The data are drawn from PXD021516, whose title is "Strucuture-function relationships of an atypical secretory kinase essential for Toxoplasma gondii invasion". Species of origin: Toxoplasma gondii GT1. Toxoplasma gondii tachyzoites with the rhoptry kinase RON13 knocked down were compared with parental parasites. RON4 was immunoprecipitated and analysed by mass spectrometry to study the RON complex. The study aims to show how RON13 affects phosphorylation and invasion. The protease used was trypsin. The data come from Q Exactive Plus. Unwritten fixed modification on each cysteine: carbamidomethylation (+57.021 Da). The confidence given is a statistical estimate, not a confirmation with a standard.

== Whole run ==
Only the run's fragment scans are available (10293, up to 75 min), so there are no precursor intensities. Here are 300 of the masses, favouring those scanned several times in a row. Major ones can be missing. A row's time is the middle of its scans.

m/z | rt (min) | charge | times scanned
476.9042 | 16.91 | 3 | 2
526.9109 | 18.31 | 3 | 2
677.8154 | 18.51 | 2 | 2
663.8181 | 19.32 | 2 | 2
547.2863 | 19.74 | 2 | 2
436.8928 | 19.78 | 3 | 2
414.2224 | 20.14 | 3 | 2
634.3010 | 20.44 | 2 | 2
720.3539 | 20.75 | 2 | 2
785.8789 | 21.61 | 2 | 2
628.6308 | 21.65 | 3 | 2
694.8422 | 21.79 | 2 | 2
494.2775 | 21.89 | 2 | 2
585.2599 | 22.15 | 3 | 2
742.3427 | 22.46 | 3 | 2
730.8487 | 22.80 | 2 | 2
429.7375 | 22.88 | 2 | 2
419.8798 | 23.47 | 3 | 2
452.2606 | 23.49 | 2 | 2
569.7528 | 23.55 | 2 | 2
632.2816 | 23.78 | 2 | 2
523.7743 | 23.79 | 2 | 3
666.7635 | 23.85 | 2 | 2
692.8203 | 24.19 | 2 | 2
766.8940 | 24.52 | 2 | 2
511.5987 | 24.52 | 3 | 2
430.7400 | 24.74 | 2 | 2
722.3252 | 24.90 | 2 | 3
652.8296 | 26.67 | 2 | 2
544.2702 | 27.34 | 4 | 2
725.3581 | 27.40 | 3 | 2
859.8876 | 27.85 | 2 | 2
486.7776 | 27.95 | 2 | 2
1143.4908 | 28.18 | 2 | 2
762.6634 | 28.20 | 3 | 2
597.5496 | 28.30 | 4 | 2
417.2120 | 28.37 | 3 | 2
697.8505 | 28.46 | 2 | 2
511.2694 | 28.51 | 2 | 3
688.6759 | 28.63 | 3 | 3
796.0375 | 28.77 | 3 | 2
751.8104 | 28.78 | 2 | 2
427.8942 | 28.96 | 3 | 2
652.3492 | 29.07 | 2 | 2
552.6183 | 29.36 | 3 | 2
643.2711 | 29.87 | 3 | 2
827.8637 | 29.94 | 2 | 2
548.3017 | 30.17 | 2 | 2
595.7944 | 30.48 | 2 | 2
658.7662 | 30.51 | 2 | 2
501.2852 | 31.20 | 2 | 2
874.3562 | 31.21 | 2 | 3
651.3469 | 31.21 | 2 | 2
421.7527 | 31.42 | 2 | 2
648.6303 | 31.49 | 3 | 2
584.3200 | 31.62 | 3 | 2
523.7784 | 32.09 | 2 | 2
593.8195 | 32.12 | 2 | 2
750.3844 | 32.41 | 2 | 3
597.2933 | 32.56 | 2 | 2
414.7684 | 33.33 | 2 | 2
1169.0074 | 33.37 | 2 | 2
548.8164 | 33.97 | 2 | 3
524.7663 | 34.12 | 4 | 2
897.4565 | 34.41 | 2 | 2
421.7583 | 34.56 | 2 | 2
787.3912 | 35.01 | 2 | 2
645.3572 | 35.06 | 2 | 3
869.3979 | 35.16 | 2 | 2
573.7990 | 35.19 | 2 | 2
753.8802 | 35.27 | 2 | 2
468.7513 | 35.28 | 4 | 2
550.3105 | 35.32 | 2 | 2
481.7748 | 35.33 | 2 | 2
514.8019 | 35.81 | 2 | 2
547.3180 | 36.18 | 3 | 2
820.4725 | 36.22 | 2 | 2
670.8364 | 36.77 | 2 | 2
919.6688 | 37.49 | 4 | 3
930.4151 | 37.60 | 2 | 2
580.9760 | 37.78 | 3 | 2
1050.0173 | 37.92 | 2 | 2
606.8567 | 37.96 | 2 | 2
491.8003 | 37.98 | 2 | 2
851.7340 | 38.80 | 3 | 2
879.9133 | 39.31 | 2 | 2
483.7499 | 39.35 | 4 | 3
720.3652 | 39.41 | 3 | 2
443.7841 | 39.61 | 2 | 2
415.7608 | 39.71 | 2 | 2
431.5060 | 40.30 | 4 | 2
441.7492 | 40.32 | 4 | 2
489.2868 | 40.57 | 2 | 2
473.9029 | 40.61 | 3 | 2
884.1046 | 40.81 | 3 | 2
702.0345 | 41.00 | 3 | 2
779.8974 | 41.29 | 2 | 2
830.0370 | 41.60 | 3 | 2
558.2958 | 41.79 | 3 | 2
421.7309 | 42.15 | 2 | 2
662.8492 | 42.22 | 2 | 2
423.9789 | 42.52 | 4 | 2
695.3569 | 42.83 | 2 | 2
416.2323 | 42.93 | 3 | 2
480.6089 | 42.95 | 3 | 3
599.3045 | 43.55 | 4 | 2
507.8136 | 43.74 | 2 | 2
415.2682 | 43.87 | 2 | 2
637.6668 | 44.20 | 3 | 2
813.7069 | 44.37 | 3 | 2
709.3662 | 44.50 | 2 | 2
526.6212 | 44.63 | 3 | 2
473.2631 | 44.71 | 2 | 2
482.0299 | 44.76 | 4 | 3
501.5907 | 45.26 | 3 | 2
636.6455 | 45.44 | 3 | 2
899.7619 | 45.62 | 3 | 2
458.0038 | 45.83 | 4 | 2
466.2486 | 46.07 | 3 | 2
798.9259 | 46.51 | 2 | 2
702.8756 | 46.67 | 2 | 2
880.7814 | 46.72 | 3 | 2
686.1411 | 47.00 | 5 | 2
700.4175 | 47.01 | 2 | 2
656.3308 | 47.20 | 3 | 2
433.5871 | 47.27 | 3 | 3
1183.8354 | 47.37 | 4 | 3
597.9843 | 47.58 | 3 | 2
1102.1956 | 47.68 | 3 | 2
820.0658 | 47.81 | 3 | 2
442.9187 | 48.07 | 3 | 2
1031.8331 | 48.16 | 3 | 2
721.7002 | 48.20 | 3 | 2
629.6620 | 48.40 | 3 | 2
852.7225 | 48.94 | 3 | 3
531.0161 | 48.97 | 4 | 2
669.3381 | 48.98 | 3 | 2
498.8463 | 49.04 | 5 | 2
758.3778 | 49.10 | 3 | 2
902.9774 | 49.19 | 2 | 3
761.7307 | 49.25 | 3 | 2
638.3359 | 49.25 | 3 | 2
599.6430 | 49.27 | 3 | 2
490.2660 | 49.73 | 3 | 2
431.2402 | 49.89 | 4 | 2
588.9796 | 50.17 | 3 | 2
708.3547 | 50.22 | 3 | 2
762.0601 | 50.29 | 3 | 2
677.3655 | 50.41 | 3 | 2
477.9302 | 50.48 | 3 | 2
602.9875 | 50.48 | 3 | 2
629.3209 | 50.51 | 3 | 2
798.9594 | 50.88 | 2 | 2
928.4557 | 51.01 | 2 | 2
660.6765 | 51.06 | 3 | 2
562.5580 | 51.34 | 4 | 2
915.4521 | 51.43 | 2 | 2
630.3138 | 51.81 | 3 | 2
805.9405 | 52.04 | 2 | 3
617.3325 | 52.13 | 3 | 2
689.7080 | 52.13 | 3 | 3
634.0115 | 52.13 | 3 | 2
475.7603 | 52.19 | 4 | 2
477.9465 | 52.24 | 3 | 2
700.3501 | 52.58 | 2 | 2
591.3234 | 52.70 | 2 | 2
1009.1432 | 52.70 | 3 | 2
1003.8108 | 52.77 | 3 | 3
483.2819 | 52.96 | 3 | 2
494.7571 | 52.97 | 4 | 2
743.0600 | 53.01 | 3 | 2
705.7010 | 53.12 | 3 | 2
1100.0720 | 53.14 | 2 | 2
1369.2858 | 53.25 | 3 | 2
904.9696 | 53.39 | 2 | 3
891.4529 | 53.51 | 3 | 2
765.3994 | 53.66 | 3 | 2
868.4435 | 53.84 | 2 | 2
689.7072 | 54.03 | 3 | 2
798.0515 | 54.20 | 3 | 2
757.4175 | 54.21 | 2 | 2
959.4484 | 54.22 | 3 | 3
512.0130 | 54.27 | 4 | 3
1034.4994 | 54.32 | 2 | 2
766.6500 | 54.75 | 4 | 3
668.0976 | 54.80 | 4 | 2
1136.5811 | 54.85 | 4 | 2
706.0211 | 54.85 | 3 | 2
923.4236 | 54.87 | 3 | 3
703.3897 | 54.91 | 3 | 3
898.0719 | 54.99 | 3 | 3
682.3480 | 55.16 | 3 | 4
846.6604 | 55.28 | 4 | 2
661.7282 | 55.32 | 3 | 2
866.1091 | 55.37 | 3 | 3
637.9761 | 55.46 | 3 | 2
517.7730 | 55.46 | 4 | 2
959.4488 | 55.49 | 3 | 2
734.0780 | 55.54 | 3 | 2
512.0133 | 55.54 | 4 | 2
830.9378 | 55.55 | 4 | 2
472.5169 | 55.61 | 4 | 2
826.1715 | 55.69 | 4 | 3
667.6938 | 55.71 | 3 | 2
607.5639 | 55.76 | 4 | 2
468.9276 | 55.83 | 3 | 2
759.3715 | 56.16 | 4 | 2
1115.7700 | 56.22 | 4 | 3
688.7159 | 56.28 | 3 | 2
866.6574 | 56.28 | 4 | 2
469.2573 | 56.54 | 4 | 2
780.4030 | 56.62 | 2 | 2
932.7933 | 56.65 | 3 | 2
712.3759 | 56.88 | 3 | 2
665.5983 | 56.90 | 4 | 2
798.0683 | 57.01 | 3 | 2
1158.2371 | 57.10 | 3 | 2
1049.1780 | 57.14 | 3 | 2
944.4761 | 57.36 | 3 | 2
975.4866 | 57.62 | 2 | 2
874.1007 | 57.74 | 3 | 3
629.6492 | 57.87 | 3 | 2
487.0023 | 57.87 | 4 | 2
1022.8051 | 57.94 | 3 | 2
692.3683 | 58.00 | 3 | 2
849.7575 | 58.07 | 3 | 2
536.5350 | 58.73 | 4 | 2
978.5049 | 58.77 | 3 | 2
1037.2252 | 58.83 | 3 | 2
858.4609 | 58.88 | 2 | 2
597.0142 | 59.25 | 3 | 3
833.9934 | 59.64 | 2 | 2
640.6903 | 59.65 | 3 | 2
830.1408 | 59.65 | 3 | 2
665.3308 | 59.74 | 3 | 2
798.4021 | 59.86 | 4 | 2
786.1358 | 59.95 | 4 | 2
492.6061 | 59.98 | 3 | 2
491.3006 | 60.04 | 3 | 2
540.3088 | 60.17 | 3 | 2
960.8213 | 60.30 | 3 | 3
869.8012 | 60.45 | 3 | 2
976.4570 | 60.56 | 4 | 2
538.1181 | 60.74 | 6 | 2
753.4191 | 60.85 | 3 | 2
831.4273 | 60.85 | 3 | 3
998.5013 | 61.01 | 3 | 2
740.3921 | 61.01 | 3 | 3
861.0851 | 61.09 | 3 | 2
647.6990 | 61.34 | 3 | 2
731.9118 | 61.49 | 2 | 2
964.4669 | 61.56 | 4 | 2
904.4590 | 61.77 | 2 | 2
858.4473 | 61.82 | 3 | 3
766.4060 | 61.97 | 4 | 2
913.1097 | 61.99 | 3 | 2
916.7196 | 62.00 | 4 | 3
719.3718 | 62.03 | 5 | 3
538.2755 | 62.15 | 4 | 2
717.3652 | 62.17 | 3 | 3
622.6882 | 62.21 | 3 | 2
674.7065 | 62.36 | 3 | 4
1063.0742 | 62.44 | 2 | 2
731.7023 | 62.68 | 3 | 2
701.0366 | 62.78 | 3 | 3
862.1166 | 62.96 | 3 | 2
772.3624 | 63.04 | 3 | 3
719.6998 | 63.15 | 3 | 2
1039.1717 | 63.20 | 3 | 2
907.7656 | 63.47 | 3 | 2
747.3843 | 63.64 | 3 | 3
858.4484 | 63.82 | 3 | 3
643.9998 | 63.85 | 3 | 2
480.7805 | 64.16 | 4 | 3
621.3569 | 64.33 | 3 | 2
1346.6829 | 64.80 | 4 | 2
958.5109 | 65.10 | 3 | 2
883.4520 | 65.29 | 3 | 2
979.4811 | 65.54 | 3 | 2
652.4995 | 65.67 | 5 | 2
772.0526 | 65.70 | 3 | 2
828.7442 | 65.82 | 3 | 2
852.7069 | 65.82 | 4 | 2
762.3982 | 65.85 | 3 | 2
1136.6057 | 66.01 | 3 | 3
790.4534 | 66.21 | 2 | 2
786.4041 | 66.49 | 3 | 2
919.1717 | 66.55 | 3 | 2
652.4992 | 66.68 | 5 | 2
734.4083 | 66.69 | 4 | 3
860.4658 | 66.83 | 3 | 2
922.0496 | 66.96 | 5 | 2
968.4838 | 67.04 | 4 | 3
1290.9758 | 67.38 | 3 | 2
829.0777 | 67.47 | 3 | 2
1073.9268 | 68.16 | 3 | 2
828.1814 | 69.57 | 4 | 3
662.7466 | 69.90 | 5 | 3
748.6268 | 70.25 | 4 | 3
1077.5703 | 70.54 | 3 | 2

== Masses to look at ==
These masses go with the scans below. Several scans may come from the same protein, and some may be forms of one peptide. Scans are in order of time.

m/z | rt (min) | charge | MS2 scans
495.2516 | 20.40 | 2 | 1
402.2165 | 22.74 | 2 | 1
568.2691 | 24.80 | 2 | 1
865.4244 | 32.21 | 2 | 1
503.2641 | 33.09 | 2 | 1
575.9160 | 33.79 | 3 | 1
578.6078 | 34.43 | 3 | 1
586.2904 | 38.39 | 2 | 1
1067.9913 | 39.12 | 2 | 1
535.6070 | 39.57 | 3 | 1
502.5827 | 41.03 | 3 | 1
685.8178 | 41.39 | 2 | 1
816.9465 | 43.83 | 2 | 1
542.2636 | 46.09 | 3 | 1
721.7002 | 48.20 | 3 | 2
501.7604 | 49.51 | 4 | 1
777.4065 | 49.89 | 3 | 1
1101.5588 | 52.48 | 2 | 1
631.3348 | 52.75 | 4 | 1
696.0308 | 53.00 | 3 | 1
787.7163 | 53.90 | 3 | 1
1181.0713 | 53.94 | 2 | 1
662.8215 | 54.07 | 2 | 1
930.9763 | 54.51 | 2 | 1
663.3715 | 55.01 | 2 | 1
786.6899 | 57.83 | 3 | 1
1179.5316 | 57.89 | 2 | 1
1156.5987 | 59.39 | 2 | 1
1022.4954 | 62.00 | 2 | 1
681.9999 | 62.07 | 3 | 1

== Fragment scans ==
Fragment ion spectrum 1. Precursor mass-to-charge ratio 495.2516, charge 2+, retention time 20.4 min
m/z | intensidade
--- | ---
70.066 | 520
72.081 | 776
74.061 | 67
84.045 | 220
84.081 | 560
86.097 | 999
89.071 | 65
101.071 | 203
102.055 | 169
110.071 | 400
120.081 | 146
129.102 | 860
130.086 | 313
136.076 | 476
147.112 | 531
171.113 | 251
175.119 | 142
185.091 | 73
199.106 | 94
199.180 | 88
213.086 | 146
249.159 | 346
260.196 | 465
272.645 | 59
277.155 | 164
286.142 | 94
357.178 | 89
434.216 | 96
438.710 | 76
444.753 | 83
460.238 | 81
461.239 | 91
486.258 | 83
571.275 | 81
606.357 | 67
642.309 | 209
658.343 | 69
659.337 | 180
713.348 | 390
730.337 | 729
Ions assigned:
mz,ion
175.119,y1 +R
434.216,y3 +MQ
571.275,y4 +H
286.142,y4 2+
642.309,y5 +A
713.348,y6 +A
357.178,y6 2+
438.710,y7 2+ +Y
277.155,b2 +LY
249.159,a2
84.045,imm(Q-NH3)
86.097,imm(L/I)
101.071,imm(Q)
110.071,imm(H)
136.076,imm(Y)
Putative IDs:
#1 LYAAHMQR - 0.90

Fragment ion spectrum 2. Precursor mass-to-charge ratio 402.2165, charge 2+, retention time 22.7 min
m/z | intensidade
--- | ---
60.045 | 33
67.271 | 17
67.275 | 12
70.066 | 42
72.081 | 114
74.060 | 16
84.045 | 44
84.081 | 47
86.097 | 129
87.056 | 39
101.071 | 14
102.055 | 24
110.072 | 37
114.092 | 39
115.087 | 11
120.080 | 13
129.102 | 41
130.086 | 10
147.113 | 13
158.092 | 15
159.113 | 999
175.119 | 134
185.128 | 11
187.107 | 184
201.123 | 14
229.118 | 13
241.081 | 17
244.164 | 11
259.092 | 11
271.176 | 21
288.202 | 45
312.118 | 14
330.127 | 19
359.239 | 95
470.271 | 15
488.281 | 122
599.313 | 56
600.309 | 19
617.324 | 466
Ions assigned:
mz,ion
175.119,y1 +R
288.202,y2 +L
359.239,y3 +A
488.281,y4 +E
617.324,y5 +E
187.107,b2 +SV
158.092,y1-NH3
271.176,y2-NH3
470.271,y4-H2O
599.313,y5-H2O
60.045,a1
159.113,a2
185.128,internal AL
201.123,internal VE-CO
229.118,internal VE
241.081,internal EE-H2O
259.092,internal EE
312.118,internal EEA-H2O
330.127,internal EEA
72.081,imm(V)
84.045,imm(E-H2O)
86.097,imm(L/I)
102.055,imm(E)
Putative IDs:
#1 SVEEALR - 0.99

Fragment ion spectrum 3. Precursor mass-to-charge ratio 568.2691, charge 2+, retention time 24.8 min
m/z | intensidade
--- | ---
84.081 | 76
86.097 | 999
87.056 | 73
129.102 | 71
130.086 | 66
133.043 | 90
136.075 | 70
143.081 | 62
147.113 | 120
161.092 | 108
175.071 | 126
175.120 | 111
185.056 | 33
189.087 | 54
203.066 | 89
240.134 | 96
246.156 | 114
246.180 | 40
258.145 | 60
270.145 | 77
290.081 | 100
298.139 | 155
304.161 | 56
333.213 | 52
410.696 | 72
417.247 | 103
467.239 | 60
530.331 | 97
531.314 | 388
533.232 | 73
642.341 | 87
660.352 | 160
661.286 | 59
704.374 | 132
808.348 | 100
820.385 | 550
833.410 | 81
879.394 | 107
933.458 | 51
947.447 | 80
Ions assigned:
mz,ion
147.113,y1 +K
246.180,y2 +V
333.213,y3 +S
531.314,y5 +PT
660.352,y6 +E
820.385,y7 +C
410.696,y7 2+
933.458,y8 +I
467.239,y8 2+
203.066,b2 +DS
129.102,y1-H2O
130.086,y1-NH3
642.341,y6-H2O
185.056,b2-H2O
298.139,b3-H2O
175.071,a2
161.092,internal TS-CO
189.087,internal TS
290.081,internal CE
84.081,imm(K-NH3)
86.097,imm(L/I)
133.043,imm(C(cam))
Putative IDs:
#1 DSICEPTSVK - 0.99
Probably mixed in: ASVAFQGDDAR (2+, m/z 568.77): y1 175.120, y2 246.156, b3 258.145, y5 533.232, y6 661.286, y8 879.394

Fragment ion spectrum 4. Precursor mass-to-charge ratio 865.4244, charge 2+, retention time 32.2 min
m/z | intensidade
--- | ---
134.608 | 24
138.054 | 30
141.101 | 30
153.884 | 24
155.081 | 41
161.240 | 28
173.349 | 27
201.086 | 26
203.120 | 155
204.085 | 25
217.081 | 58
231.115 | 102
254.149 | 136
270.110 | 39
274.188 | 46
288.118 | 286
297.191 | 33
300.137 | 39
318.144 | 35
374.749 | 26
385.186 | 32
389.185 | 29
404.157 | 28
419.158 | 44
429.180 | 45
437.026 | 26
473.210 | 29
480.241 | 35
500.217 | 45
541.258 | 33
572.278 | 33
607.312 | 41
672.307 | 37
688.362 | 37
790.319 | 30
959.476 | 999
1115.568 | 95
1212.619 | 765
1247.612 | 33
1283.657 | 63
Ions assigned:
mz,ion
274.188,y2 +VR
688.362,y6
959.476,y9 +PSS
480.241,y9 2+
1115.568,y11 +GV
1212.619,y12 +P
1283.657,y13 +A
231.115,b2 +MV
318.144,b3 +S
672.307,b7
300.137,b3-H2O
429.180,b4-H2O
500.217,b5-H2O
203.120,a2
155.081,internal PG
201.086,internal EA
217.081,internal SE
254.149,internal PGV
270.110,internal SEA-H2O
288.118,internal SEA
Putative IDs:
#1 MVSEAPGVPSSPSTEVR - 0.99

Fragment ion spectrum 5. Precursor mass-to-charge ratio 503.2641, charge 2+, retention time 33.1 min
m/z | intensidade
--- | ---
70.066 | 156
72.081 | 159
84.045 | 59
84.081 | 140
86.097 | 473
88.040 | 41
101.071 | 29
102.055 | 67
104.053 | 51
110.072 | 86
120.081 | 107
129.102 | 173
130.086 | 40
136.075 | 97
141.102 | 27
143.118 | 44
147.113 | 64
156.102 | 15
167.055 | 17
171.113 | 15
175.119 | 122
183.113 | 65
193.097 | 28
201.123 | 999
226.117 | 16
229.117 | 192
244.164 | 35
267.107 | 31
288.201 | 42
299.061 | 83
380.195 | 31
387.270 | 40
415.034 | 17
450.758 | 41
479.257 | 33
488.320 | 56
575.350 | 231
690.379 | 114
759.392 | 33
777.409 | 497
Ions assigned:
mz,ion
175.119,y1 +R
288.201,y2 +L
387.270,y3 +V
488.320,y4 +T
575.350,y5 +S
690.379,y6 +D
777.409,y7 +S
229.117,b2 +DL
759.392,y7-H2O
88.040,a1
201.123,a2
72.081,imm(V)
86.097,imm(L/I)
Putative IDs:
#1 DLSDSTVLR - 0.99

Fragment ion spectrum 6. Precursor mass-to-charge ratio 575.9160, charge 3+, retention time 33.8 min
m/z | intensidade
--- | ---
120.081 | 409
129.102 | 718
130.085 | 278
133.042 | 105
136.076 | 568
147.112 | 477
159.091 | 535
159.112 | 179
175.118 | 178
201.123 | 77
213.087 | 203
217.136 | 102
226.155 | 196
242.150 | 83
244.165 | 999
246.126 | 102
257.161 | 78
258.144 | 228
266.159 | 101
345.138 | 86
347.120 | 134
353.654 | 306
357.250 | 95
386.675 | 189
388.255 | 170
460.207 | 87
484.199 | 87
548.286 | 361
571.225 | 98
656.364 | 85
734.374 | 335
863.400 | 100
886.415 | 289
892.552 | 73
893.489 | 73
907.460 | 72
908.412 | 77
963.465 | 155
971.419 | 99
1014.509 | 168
Ions assigned:
mz,ion
147.112,y1 +K
388.255,y3 +IQ
548.286,y4 +C
734.374,y5 +W
863.400,y6 +E
484.199,b4
571.225,b5 +S
129.102,y1-H2O
130.085,y1-NH3
257.161,y2-H2O
258.144,y2-NH3
133.042,imm(C(cam))
136.076,imm(Y)
159.091,imm(W)
Putative IDs:
#1 MTHNSYEEWCIQK - 0.99

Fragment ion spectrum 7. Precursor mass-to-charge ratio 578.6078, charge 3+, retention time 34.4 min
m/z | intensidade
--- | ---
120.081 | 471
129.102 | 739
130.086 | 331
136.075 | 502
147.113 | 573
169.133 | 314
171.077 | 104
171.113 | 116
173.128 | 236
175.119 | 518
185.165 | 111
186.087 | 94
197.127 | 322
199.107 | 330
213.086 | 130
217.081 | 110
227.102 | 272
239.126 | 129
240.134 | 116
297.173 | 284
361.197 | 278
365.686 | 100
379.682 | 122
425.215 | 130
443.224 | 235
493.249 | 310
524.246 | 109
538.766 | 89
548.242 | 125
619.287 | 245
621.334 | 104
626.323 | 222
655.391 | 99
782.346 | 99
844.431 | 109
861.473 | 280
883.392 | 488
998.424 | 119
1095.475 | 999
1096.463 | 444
Ions assigned:
mz,ion
175.119,y1 +R
361.197,y2 +W
619.287,y4 +EE
782.346,y5 +Y
883.392,y6 +T
998.424,y7 +D
1095.475,y8 +P
548.242,y8 2+
443.224,b4
240.134,b2-H2O
425.215,b4-H2O
621.334,b6-H2O
136.075,imm(Y)
Putative IDs:
#1 EKGQPVPDTYEEWR - 0.99

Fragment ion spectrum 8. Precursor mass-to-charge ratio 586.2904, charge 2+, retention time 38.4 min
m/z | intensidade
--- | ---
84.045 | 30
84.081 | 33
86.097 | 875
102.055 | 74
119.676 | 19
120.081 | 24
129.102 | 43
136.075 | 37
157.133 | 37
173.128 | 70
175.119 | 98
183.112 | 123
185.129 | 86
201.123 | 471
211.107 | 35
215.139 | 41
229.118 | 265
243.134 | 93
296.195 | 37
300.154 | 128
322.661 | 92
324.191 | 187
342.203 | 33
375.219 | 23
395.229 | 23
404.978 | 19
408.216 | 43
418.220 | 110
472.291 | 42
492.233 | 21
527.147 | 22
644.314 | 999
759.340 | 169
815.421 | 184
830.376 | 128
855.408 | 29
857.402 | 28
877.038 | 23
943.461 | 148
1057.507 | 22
Ions assigned:
mz,ion
175.119,y1 +R
418.220,y3 +GW
644.314,y5 +PE
322.661,y5 2+
759.340,y6 +D
830.376,y7 +A
943.461,y8 +L
229.118,b2 +EV
342.203,b3 +L
211.107,b2-H2O
324.191,b3-H2O
395.229,b4-H2O
102.055,a1
201.123,a2
157.133,internal LA-CO
185.129,internal LA
300.154,internal LAD
84.045,imm(E-H2O)
86.097,imm(L/I)
Putative IDs:
#1 EVLADPEGWR - 0.99

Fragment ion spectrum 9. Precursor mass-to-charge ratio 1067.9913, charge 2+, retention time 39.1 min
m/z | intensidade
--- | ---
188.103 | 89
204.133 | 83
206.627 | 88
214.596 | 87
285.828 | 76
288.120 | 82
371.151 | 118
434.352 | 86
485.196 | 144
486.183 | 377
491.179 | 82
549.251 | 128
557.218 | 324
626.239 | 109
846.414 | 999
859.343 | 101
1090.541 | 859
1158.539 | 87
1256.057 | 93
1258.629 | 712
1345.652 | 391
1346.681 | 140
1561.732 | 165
Ions assigned:
mz,ion
204.133,y2 +GK
549.251,y5 +SEE
846.414,y8 +PSL
1090.541,y10 +PF
1258.629,y12 +PA
1345.652,y13 +S
1561.732,y15 +SE
371.151,b4-NH3
485.196,b5-H2O
486.183,b5-NH3
557.218,b6-NH3
859.343,b9-H2O
188.103,a2
288.120,internal TAD
Putative IDs:
#1 QSTADASESPAPFPSLSEEGK - 0.90

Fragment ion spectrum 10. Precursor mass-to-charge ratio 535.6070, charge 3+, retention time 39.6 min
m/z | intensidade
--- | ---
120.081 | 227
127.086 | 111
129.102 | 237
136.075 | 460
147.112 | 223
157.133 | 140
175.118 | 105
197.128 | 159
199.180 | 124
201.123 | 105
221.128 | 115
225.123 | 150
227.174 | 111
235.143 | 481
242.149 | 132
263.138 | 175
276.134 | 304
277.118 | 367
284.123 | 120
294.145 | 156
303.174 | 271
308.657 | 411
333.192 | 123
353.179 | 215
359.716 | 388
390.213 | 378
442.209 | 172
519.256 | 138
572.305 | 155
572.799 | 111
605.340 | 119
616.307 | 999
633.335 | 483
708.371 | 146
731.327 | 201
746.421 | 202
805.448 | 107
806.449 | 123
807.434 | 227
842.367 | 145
Ions assigned:
mz,ion
147.112,y1 +K
333.192,y2 +W
390.213,y3 +G
519.256,y4 +E
616.307,y5 +P
308.657,y5 2+
731.327,y6 +D
633.335,b6
746.421,b7 +L
129.102,y1-H2O
842.367,y7-NH3
127.086,a2
605.340,a6
284.123,internal PEG
Putative IDs:
#1 GPLHEVLQDPEGWK - 0.99

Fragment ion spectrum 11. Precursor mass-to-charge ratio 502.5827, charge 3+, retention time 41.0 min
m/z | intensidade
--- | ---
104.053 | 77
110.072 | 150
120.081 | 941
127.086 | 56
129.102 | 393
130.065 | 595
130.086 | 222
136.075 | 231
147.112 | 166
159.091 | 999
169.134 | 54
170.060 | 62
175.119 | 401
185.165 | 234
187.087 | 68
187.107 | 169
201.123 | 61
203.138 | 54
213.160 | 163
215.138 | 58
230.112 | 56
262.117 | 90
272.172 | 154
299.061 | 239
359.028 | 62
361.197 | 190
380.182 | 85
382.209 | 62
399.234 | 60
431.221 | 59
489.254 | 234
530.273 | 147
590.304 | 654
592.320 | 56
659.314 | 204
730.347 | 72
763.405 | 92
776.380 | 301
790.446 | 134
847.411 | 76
Ions assigned:
mz,ion
175.119,y1 +R
361.197,y2 +W
489.254,y3 +Q
590.304,y4 +T
776.380,y5 +W
847.411,y6 +A
399.234,b4
530.273,b5 +M
659.314,b6 +E
730.347,b7 +A
380.182,y5-NH3 2+
120.081,b2-H2O 2+
382.209,b4-NH3
230.112,internal TQ
104.053,imm(M)
159.091,imm(W)
Putative IDs:
#1 KQAAMEAWTQWR - 0.99

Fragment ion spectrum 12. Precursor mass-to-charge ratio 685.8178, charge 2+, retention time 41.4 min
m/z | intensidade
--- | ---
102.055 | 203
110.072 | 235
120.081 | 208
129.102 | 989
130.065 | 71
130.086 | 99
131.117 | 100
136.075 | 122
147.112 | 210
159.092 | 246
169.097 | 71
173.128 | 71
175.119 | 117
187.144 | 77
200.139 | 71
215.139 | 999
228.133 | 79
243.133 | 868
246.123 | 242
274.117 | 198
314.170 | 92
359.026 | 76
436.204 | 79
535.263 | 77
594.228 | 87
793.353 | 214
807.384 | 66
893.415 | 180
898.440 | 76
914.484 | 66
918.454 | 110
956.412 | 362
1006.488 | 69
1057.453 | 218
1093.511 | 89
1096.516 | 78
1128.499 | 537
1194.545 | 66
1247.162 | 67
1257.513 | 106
Ions assigned:
mz,ion
147.112,y1 +K
535.263,y4 +WMA
793.353,y6 +EE
956.412,y7 +Y
1057.453,y8 +T
1128.499,y9 +A
243.133,b2 +IE
314.170,b3 +A
129.102,y1-H2O
130.086,y1-NH3
200.139,y2-H2O
215.139,a2
102.055,imm(E)
136.075,imm(Y)
159.092,imm(W)
Putative IDs:
#1 IEATYEEWMAK - 0.99

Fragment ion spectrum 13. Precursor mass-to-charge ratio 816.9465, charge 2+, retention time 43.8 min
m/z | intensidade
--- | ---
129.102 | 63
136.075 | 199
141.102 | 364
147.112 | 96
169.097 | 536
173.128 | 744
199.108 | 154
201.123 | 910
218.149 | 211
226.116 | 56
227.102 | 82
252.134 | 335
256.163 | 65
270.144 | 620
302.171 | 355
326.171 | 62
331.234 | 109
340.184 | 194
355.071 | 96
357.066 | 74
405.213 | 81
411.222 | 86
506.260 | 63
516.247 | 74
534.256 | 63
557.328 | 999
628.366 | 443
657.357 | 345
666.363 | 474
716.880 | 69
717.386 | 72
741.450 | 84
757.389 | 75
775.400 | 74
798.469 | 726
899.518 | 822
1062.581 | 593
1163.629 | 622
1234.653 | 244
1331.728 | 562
Ions assigned:
mz,ion
147.112,y1 +K
218.149,y2 +A
331.234,y3 +L
557.328,y5 +PE
628.366,y6 +A
741.450,y7 +L
798.469,y8 +G
899.518,y9 +T
1062.581,y10 +Y
1163.629,y11 +T
1331.728,y13 +PA
666.363,y13 2+
716.880,y14 2+ +T
201.123,b2 +SL
302.171,b3 +T
129.102,y1-H2O
657.357,y13-H2O 2+
173.128,a2
141.102,internal PA-CO
169.097,internal PA
199.108,internal TP
227.102,internal PE
252.134,internal TPA-H2O
270.144,internal TPA
340.184,internal PEL
411.222,internal LAPE
534.256,internal PATYT
136.075,imm(Y)
717.386,y14 2+ M+1
Putative IDs:
#1 SLTPATYTGLAPELAK - 0.99

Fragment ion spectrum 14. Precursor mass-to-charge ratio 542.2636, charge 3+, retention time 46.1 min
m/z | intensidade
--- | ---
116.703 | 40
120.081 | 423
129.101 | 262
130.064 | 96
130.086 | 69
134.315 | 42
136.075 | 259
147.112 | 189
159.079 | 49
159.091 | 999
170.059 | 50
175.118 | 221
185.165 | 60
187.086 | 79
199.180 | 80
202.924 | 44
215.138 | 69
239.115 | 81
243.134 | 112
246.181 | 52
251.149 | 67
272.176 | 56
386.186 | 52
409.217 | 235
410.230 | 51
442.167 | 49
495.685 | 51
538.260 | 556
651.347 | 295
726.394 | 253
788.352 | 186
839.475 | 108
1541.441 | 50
Ions assigned:
mz,ion
175.118,y1 +R
409.217,y3 +AY
538.260,y4 +E
651.347,y5 +L
251.149,b2 +IH
788.352,b7
215.138,internal LE-CO
243.134,internal LE
136.075,imm(Y)
159.091,imm(W)
Putative IDs:
#1 IHSSYAEWLEAYR - 0.99

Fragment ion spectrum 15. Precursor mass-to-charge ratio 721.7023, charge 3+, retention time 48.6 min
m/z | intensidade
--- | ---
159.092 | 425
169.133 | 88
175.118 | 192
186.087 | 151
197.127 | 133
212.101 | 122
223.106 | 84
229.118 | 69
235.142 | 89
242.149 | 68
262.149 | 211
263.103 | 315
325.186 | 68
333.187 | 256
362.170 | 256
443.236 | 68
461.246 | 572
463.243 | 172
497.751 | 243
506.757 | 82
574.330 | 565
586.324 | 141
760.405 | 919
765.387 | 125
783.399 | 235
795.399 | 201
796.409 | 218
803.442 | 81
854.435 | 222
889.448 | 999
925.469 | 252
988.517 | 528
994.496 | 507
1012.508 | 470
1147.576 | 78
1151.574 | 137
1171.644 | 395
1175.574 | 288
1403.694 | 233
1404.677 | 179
Ions assigned:
mz,ion
175.118,y1 +R
262.149,y2 +S
333.187,y3 +A
461.246,y4 +Q
574.330,y5 +L
760.405,y6 +W
889.448,y7 +E
988.517,y8 +V
1151.574,y9 +Y
783.399,b7
854.435,b8 +A
925.469,b9 +A
463.243,b9 2+
1012.508,b10 +S
506.757,b10 2+
1175.574,b11 +Y
1403.694,b13 +VE
443.236,y4-H2O
765.387,b7-H2O
994.496,b10-H2O
497.751,b10-H2O 2+
1147.576,a11
169.133,internal PV-CO
197.127,internal PV
229.118,internal VE
242.149,internal LQ
159.092,imm(W)
Putative IDs:
#1 ETAREPVAASYVEWLQASR - 0.99

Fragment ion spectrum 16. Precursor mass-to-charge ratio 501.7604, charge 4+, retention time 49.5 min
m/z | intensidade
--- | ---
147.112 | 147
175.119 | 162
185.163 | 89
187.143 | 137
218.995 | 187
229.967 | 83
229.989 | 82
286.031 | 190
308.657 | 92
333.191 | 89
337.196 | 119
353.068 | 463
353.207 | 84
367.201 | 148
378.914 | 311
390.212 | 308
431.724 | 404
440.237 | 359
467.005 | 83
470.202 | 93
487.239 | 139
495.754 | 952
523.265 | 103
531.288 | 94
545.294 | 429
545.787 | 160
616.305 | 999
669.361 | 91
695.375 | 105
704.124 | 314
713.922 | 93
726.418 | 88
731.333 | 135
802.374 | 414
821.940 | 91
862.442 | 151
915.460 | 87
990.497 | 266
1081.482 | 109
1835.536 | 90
Ions assigned:
mz,ion
147.112,y1 +K
333.191,y2 +W
390.212,y3 +G
616.305,y5 +PE
308.657,y5 2+
731.333,y6 +D
802.374,y7 +A
915.460,y8 +L
337.196,b3 +KAH
523.265,b5 +EG
367.201,b7 2+ +PL
862.442,b8 +E
431.724,b8 2+
990.497,b9 +Q
495.754,b9 2+
545.294,b10 2+ +V
487.239,b9-NH3 2+
470.202,internal PEGW
Putative IDs:
#1 KAHEGPLEQVLADPEGWK - 0.99

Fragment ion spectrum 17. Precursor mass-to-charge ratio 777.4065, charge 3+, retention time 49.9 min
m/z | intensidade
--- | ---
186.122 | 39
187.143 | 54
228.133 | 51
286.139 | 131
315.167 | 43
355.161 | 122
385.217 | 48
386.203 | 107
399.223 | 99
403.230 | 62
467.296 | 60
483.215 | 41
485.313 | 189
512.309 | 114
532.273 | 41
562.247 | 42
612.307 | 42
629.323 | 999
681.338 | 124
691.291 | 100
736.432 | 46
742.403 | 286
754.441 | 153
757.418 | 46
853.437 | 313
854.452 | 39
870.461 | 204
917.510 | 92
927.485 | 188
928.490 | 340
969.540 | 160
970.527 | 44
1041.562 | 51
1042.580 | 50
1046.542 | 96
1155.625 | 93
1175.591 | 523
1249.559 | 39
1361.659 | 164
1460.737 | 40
Ions assigned:
mz,ion
403.230,y3 +QQK
532.273,y4 +E
629.323,y5 +P
315.167,y5 2+
742.403,y6 +L
870.461,y7 +Q
969.540,y8 +V
1155.625,y9 +W
186.122,b2 +KG
485.313,b5 +VSL
754.441,b8 +PAT
917.510,b9 +Y
1046.542,b10 +E
1175.591,b11 +E
1361.659,b12 +W
681.338,b12 2+
1460.737,b13 +V
385.217,y3-H2O
386.203,y3-NH3
612.307,y5-NH3
853.437,y7-NH3
467.296,b5-H2O
736.432,b8-H2O
228.133,internal VQ
355.161,internal PEQ
483.215,internal PEQQ
562.247,internal PATYE
691.291,internal PATYEE
Putative IDs:
#1 KGVSLPATYEEWVQLPEQQK - 0.99

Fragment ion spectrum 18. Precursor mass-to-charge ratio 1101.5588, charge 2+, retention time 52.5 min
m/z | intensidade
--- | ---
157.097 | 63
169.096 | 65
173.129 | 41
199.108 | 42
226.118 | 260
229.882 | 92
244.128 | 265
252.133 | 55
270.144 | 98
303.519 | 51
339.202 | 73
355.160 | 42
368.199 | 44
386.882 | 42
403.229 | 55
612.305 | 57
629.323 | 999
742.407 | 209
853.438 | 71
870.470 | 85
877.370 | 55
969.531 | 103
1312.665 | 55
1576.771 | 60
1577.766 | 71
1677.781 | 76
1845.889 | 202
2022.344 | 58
Relative to scan 17, the neutral mass is about 128.09 Da lighter. Shared peaks include that scan's y3, y5, y6, y7 and y8.
Ions assigned:
mz,ion
403.229,y3 +QQK
629.323,y5 +PE
742.407,y6 +L
870.470,y7 +Q
969.531,y8 +V
1576.771,y12
1845.889,y15 +PAT
157.097,b2 +GV
244.128,b3 +S
612.305,y5-NH3
853.438,y7-NH3
226.118,b3-H2O
339.202,b4-H2O
169.096,internal PA
252.133,internal PAT-H2O
270.144,internal PAT
355.160,internal PEQ
1577.766,y12 M+1
Putative IDs:
#1 GVSLPATYEEWVQLPEQQK - 0.99

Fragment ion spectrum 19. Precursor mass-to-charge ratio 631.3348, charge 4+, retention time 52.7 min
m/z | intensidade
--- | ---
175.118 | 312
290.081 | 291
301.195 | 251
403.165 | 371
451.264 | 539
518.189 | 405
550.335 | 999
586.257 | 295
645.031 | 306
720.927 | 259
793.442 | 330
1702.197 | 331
Ions assigned:
mz,ion
175.118,y1 +R
451.264,y3 +LY
550.335,y4 +V
793.442,y6 +GW
Putative IDs:
#1 QTHPGPLKDVLQADGATGWVLYR - 0.60

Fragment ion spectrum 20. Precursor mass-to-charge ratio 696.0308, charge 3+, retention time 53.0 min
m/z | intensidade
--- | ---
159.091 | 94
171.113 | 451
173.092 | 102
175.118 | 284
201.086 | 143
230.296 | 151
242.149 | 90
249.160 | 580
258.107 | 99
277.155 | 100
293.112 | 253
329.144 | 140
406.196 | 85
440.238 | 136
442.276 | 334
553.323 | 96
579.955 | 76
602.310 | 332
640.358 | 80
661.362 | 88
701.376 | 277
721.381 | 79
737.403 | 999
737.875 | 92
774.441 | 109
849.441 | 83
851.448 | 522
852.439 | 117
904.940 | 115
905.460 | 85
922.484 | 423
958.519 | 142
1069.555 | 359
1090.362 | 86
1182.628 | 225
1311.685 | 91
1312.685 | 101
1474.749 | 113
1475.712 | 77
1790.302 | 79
Ions assigned:
mz,ion
175.118,y1 +R
440.238,y3 +HQ
553.323,y4 +L
640.358,y5 +S
737.403,y6 +P
851.448,y7 +N
922.484,y8 +A
1069.555,y9 +F
1182.628,y10 +L
1311.685,y11 +E
1474.749,y12 +Y
737.875,y12 2+
171.113,b2 +VA
242.149,b3 +A
905.460,y8-NH3
849.441,y14-H2O 2+
173.092,internal AE-CO
201.086,internal AE
249.160,internal LY-CO
258.107,internal EQ
277.155,internal LY
293.112,internal YE
329.144,internal AEQ
406.196,internal LYE
1312.685,y11 M+1
Putative IDs:
#1 VAAEQLYELFANPSLHQR - 0.99

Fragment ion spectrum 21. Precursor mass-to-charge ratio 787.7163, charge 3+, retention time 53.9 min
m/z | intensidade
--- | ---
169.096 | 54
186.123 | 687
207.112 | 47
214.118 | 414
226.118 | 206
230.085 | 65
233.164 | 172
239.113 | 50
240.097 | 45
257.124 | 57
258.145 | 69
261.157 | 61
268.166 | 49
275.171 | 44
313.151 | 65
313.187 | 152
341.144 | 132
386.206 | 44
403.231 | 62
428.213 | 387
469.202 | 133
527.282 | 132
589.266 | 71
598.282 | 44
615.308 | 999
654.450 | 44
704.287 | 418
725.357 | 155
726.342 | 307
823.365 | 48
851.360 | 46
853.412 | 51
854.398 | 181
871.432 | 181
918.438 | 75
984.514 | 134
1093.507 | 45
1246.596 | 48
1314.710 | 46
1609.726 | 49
Ions assigned:
mz,ion
275.171,y2 +QK
403.231,y3 +Q
615.308,y5 +PD
871.432,y7 +QQ
984.514,y8 +L
1246.596,y10 +DF
214.118,b2 +NV
313.187,b3 +V
428.213,b4 +D
527.282,b5 +V
258.145,y2-NH3
386.206,y3-NH3
598.282,y5-NH3
725.357,y6-H2O
726.342,y6-NH3
853.412,y7-H2O
854.398,y7-NH3
186.123,a2
226.118,internal PQ
233.164,internal FL-CO
257.124,internal QQ
261.157,internal FL
313.151,internal PQS
341.144,internal QPD
469.202,internal QQPD
704.287,internal PQSFED
Putative IDs:
#1 NVVDVPQSFEDFLQQPDQQK - 0.99

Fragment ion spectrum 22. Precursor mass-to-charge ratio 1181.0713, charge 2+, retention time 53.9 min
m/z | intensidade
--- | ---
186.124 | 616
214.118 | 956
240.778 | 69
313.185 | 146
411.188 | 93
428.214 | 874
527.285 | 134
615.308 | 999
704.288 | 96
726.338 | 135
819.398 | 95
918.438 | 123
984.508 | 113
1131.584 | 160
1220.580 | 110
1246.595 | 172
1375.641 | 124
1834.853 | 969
Same neutral mass as scan 21, at another charge and at about the same time. The peaks in common include scan 21's b2, b3, b4, b5, y5, y8 and y10.
Ions assigned:
mz,ion
615.308,y5
984.508,y8 +LQQ
1131.584,y9 +F
1246.595,y10 +D
1375.641,y11 +E
1834.853,y15
214.118,b2 +NV
313.185,b3 +V
428.214,b4 +D
527.285,b5 +V
726.338,y6-NH3
411.188,b4-NH3
186.124,a2
704.288,internal PQSFED
Putative IDs:
#1 NVVDVPQSFEDFLQQPDQQK - 0.90

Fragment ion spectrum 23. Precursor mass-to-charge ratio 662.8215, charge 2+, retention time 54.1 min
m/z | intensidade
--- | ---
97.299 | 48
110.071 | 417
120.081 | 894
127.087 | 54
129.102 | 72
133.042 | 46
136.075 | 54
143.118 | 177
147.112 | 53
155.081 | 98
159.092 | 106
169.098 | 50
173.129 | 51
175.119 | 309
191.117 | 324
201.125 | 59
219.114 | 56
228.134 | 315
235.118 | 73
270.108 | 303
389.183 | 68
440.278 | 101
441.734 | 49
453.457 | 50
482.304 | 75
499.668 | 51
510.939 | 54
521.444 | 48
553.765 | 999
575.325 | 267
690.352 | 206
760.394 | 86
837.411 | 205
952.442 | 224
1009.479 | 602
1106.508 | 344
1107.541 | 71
Ions assigned:
mz,ion
175.119,y1 +R
575.325,y4 +TWL
690.352,y5 +D
837.411,y6 +F
952.442,y7 +D
1009.479,y8 +G
1106.508,y9 +P
553.765,y9 2+
219.114,b2 +AF
191.117,a2
127.087,internal PG-CO
155.081,internal PG
270.108,internal PGD
120.081,imm(F)
159.092,imm(W)
Putative IDs:
#1 AFPGDFDTWLR - 0.99

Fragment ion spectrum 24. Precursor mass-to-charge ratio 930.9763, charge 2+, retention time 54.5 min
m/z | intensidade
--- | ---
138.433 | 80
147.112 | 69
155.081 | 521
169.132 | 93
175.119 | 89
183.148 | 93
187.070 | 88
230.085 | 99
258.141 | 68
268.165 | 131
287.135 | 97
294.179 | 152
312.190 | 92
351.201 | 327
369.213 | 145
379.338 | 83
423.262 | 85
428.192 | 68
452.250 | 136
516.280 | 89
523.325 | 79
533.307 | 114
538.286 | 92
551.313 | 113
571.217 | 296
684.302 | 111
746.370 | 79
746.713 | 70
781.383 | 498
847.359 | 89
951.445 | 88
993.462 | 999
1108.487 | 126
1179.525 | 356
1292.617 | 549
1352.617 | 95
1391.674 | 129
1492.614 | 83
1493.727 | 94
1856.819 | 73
Ions assigned:
mz,ion
147.112,y1 +K
423.262,y3 +LY
538.286,y4 +D
781.383,y6 +GW
993.462,y8 +PD
1108.487,y9 +D
1179.525,y10 +A
1292.617,y11 +L
1391.674,y12 +V
155.081,b2 +GP
268.165,b3 +L
369.213,b4 +T
351.201,b4-H2O
452.250,b5-H2O
551.313,b6-H2O
187.070,internal AD
294.179,internal PLT-H2O
312.190,internal PLT
571.217,internal PDGWD
Putative IDs:
#1 GPLTTVLADPDGWDLYK - 0.99

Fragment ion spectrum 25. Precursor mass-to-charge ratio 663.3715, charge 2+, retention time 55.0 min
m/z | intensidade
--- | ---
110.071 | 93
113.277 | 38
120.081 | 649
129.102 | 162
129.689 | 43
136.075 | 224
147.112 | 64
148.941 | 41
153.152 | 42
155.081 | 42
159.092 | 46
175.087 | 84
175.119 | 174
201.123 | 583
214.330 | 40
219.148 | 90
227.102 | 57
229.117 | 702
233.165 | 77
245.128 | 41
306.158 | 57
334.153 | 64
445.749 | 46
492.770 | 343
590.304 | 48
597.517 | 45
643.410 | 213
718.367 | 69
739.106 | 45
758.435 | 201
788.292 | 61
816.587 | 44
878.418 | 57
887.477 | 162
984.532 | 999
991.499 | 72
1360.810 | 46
Ions assigned:
mz,ion
175.119,y1 +R
643.410,y5
758.435,y6 +D
887.477,y7 +E
984.532,y8 +P
492.770,y8 2+
229.117,b2 +DL
201.123,a2
227.102,internal PE
Putative IDs:
#1 DLLPEDLEILR - 0.99

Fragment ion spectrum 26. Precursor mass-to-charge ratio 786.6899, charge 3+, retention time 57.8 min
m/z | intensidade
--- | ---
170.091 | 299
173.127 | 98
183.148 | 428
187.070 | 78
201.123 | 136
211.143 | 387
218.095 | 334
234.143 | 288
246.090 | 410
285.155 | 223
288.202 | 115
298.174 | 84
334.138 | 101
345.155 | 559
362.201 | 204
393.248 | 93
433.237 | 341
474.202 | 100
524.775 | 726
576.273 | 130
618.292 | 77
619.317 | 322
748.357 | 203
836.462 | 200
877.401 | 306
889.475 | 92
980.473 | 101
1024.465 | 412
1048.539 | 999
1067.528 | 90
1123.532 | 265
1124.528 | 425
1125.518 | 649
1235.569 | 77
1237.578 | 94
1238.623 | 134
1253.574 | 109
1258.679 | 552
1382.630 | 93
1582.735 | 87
Ions assigned:
mz,ion
234.143,y2 +SK
362.201,y3 +Q
433.237,y4 +A
619.317,y5 +W
748.357,y6 +E
877.401,y7 +E
1024.465,y8 +F
1125.518,y9 +T
1253.574,y10 +Q
1382.630,y11 +E
1582.735,y13 +SI
246.090,b2 +NM
345.155,b3 +V
474.202,b4 +E
1235.569,y10-H2O
618.292,y10-H2O 2+
218.095,a2
173.127,internal SI-CO
201.123,internal SI
Putative IDs:
#1 NMVESSGASIEQTFEEWAQSK - 0.99

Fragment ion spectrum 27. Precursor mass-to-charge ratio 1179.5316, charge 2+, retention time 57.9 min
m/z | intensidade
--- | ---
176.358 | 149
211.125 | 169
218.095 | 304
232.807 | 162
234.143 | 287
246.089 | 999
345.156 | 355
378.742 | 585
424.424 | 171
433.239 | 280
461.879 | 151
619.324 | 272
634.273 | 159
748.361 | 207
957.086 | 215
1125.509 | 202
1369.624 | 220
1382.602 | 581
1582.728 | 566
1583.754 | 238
The same neutral mass as scan 26, in a different charge state and at about the same time. Recurring here: that scan's b3, y2, y4, y5, y6, y9, y11 and y13.
Ions assigned:
mz,ion
234.143,y2 +SK
433.239,y4 +AQ
619.324,y5 +W
748.361,y6 +E
1125.509,y9 +TFE
1382.602,y11 +EQ
1582.728,y13 +SI
246.089,b2 +NM
345.156,b3 +V
218.095,a2
Putative IDs:
#1 NMVESSGASIEQTFEEWAQSK - 0.90

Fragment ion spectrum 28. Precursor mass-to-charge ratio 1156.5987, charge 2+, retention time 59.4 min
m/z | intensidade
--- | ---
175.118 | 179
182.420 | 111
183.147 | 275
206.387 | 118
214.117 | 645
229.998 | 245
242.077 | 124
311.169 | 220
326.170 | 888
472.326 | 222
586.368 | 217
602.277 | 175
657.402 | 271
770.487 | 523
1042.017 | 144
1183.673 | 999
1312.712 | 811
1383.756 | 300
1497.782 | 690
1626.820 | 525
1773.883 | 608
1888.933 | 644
Ions assigned:
mz,ion
175.118,y1 +R
472.326,y4 +ALL
586.368,y5 +N
657.402,y6 +A
770.487,y7 +L
1183.673,y11
1312.712,y12 +E
1383.756,y13 +A
1497.782,y14 +N
1626.820,y15 +E
1773.883,y16 +F
1888.933,y17 +D
214.117,b2 +VN
311.169,b3 +P
326.170,internal PID
602.277,internal PIDFE
Putative IDs:
#1 VNPIDFENAEGNLELANALLR - 0.99

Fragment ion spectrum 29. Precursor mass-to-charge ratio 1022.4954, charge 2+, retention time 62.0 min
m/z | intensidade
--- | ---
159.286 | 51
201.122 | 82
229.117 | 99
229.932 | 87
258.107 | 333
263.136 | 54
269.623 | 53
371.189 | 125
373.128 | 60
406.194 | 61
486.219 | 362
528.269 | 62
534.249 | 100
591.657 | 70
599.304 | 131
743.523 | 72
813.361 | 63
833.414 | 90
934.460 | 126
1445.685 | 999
Ions assigned:
mz,ion
406.194,y4
534.249,y5 +Q
833.414,y7 +WL
934.460,y8 +T
1445.685,y13
258.107,b3 +AAD
371.189,b4 +L
486.219,b5 +D
599.304,b6 +L
201.122,internal DL-CO
229.117,internal DL
Putative IDs:
#1 AADLDLPDDLATWLQDSGK - 0.90

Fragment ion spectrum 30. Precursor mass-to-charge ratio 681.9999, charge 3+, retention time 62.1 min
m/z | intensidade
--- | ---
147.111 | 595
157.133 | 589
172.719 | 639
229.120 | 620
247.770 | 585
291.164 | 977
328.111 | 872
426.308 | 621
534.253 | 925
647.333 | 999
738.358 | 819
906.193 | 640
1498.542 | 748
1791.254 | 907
Ions assigned:
mz,ion
147.111,y1 +K
291.164,y3 +SG
534.253,y5 +QD
647.333,y6 +L
328.111,internal PDD
Putative IDs:
#1 AADLDLPDDLATWLQDSGK - 0.60

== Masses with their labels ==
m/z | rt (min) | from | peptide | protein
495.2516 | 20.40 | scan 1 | LYAAHMQR | Uncharacterized protein (A0A125YZ25)
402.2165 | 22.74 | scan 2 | SVEEALR | Peroxiredoxin PRX3 (S7V2Y3)
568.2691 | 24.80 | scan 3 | DSICEPTSVK | Uncharacterized protein (A0A125YZ25)
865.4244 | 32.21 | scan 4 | MVSEAPGVPSSPSTEVR | Uncharacterized protein (A0A125YZ25)
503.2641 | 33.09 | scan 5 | DLSDSTVLR | Adenylosuccinate lyase (S7UXL4)
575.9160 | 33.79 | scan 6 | MTHNSYEEWCIQK | Uncharacterized protein (A0A125YZ25)
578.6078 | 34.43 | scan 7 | EKGQPVPDTYEEWR | Uncharacterized protein (A0A125YZ25)
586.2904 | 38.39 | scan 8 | EVLADPEGWR | Uncharacterized protein (A0A125YZ25)
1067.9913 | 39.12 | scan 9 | QSTADASESPAPFPSLSEEGK | Adenylosuccinate lyase (S7UXL4)
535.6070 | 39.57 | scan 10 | GPLHEVLQDPEGWK | Uncharacterized protein (A0A125YZ25)
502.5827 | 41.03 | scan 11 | KQAAMEAWTQWR | Uncharacterized protein (A0A125YZ25)
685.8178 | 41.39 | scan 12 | IEATYEEWMAK | Uncharacterized protein (A0A125YZ25)
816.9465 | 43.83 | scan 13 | SLTPATYTGLAPELAK | Adenylosuccinate lyase (S7UXL4)
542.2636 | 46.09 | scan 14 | IHSSYAEWLEAYR | Uncharacterized protein (A0A125YZ25)
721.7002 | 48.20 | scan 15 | ETAREPVAASYVEWLQASR | Uncharacterized protein (A0A125YZ25)
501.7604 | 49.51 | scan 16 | KAHEGPLEQVLADPEGWK | Uncharacterized protein (A0A125YZ25)
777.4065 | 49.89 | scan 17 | KGVSLPATYEEWVQLPEQQK | Uncharacterized protein (A0A125YZ25)
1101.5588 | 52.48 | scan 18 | GVSLPATYEEWVQLPEQQK | Uncharacterized protein (A0A125YZ25)
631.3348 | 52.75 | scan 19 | QTHPGPLKDVLQADGATGWVLYR (uncertain) | Uncharacterized protein (A0A125YZ25), if the peptide is right
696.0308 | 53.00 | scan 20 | VAAEQLYELFANPSLHQR | Signal recognition particle receptor subunit beta (A0A125YKE8)
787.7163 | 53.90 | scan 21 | NVVDVPQSFEDFLQQPDQQK | Uncharacterized protein (A0A125YZ25)
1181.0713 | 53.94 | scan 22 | NVVDVPQSFEDFLQQPDQQK | Uncharacterized protein (A0A125YZ25)
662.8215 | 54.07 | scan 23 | AFPGDFDTWLR | Uncharacterized protein (A0A125YZ25)
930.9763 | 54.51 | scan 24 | GPLTTVLADPDGWDLYK | Uncharacterized protein (A0A125YZ25)
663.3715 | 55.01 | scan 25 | DLLPEDLEILR | Adenylosuccinate lyase (S7UXL4)
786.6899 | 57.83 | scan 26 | NMVESSGASIEQTFEEWAQSK | Uncharacterized protein (A0A125YZ25)
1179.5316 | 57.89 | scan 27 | NMVESSGASIEQTFEEWAQSK | Uncharacterized protein (A0A125YZ25)
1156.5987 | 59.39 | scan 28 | VNPIDFENAEGNLELANALLR | Adenylosuccinate lyase (S7UXL4)
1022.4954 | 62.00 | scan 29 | AADLDLPDDLATWLQDSGK | Uncharacterized protein (A0A125YZ25)
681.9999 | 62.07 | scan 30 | AADLDLPDDLATWLQDSGK (uncertain) | Uncharacterized protein (A0A125YZ25), if the peptide is right

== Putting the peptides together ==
- Scans 1, 3, 4, 6, 7, 8, 10, 11, 12, 14, 15, 16, 17, 18, 21, 22, 23, 24, 26, 27 and 29: 19 peptides of Uncharacterized protein (TGGT1_275650, A0A125YZ25). These scans cover residues 6-32, 104-113, 121-134, 198-209, 240-250, 289-308, 351-363, 380-405, 410-420, 518-536, 568-588, 604-617, 627-646, 719-735, 745-757 and 849-867 of its 877 residues. Scans 19 and 30 may belong here too.
- Scans 5, 9, 13, 25 and 28: 5 peptides of Adenylosuccinate lyase (TGGT1_263190, S7UXL4). These scans cover residues 72-92, 329-349, 363-371 and 456-482 of its 500 residues.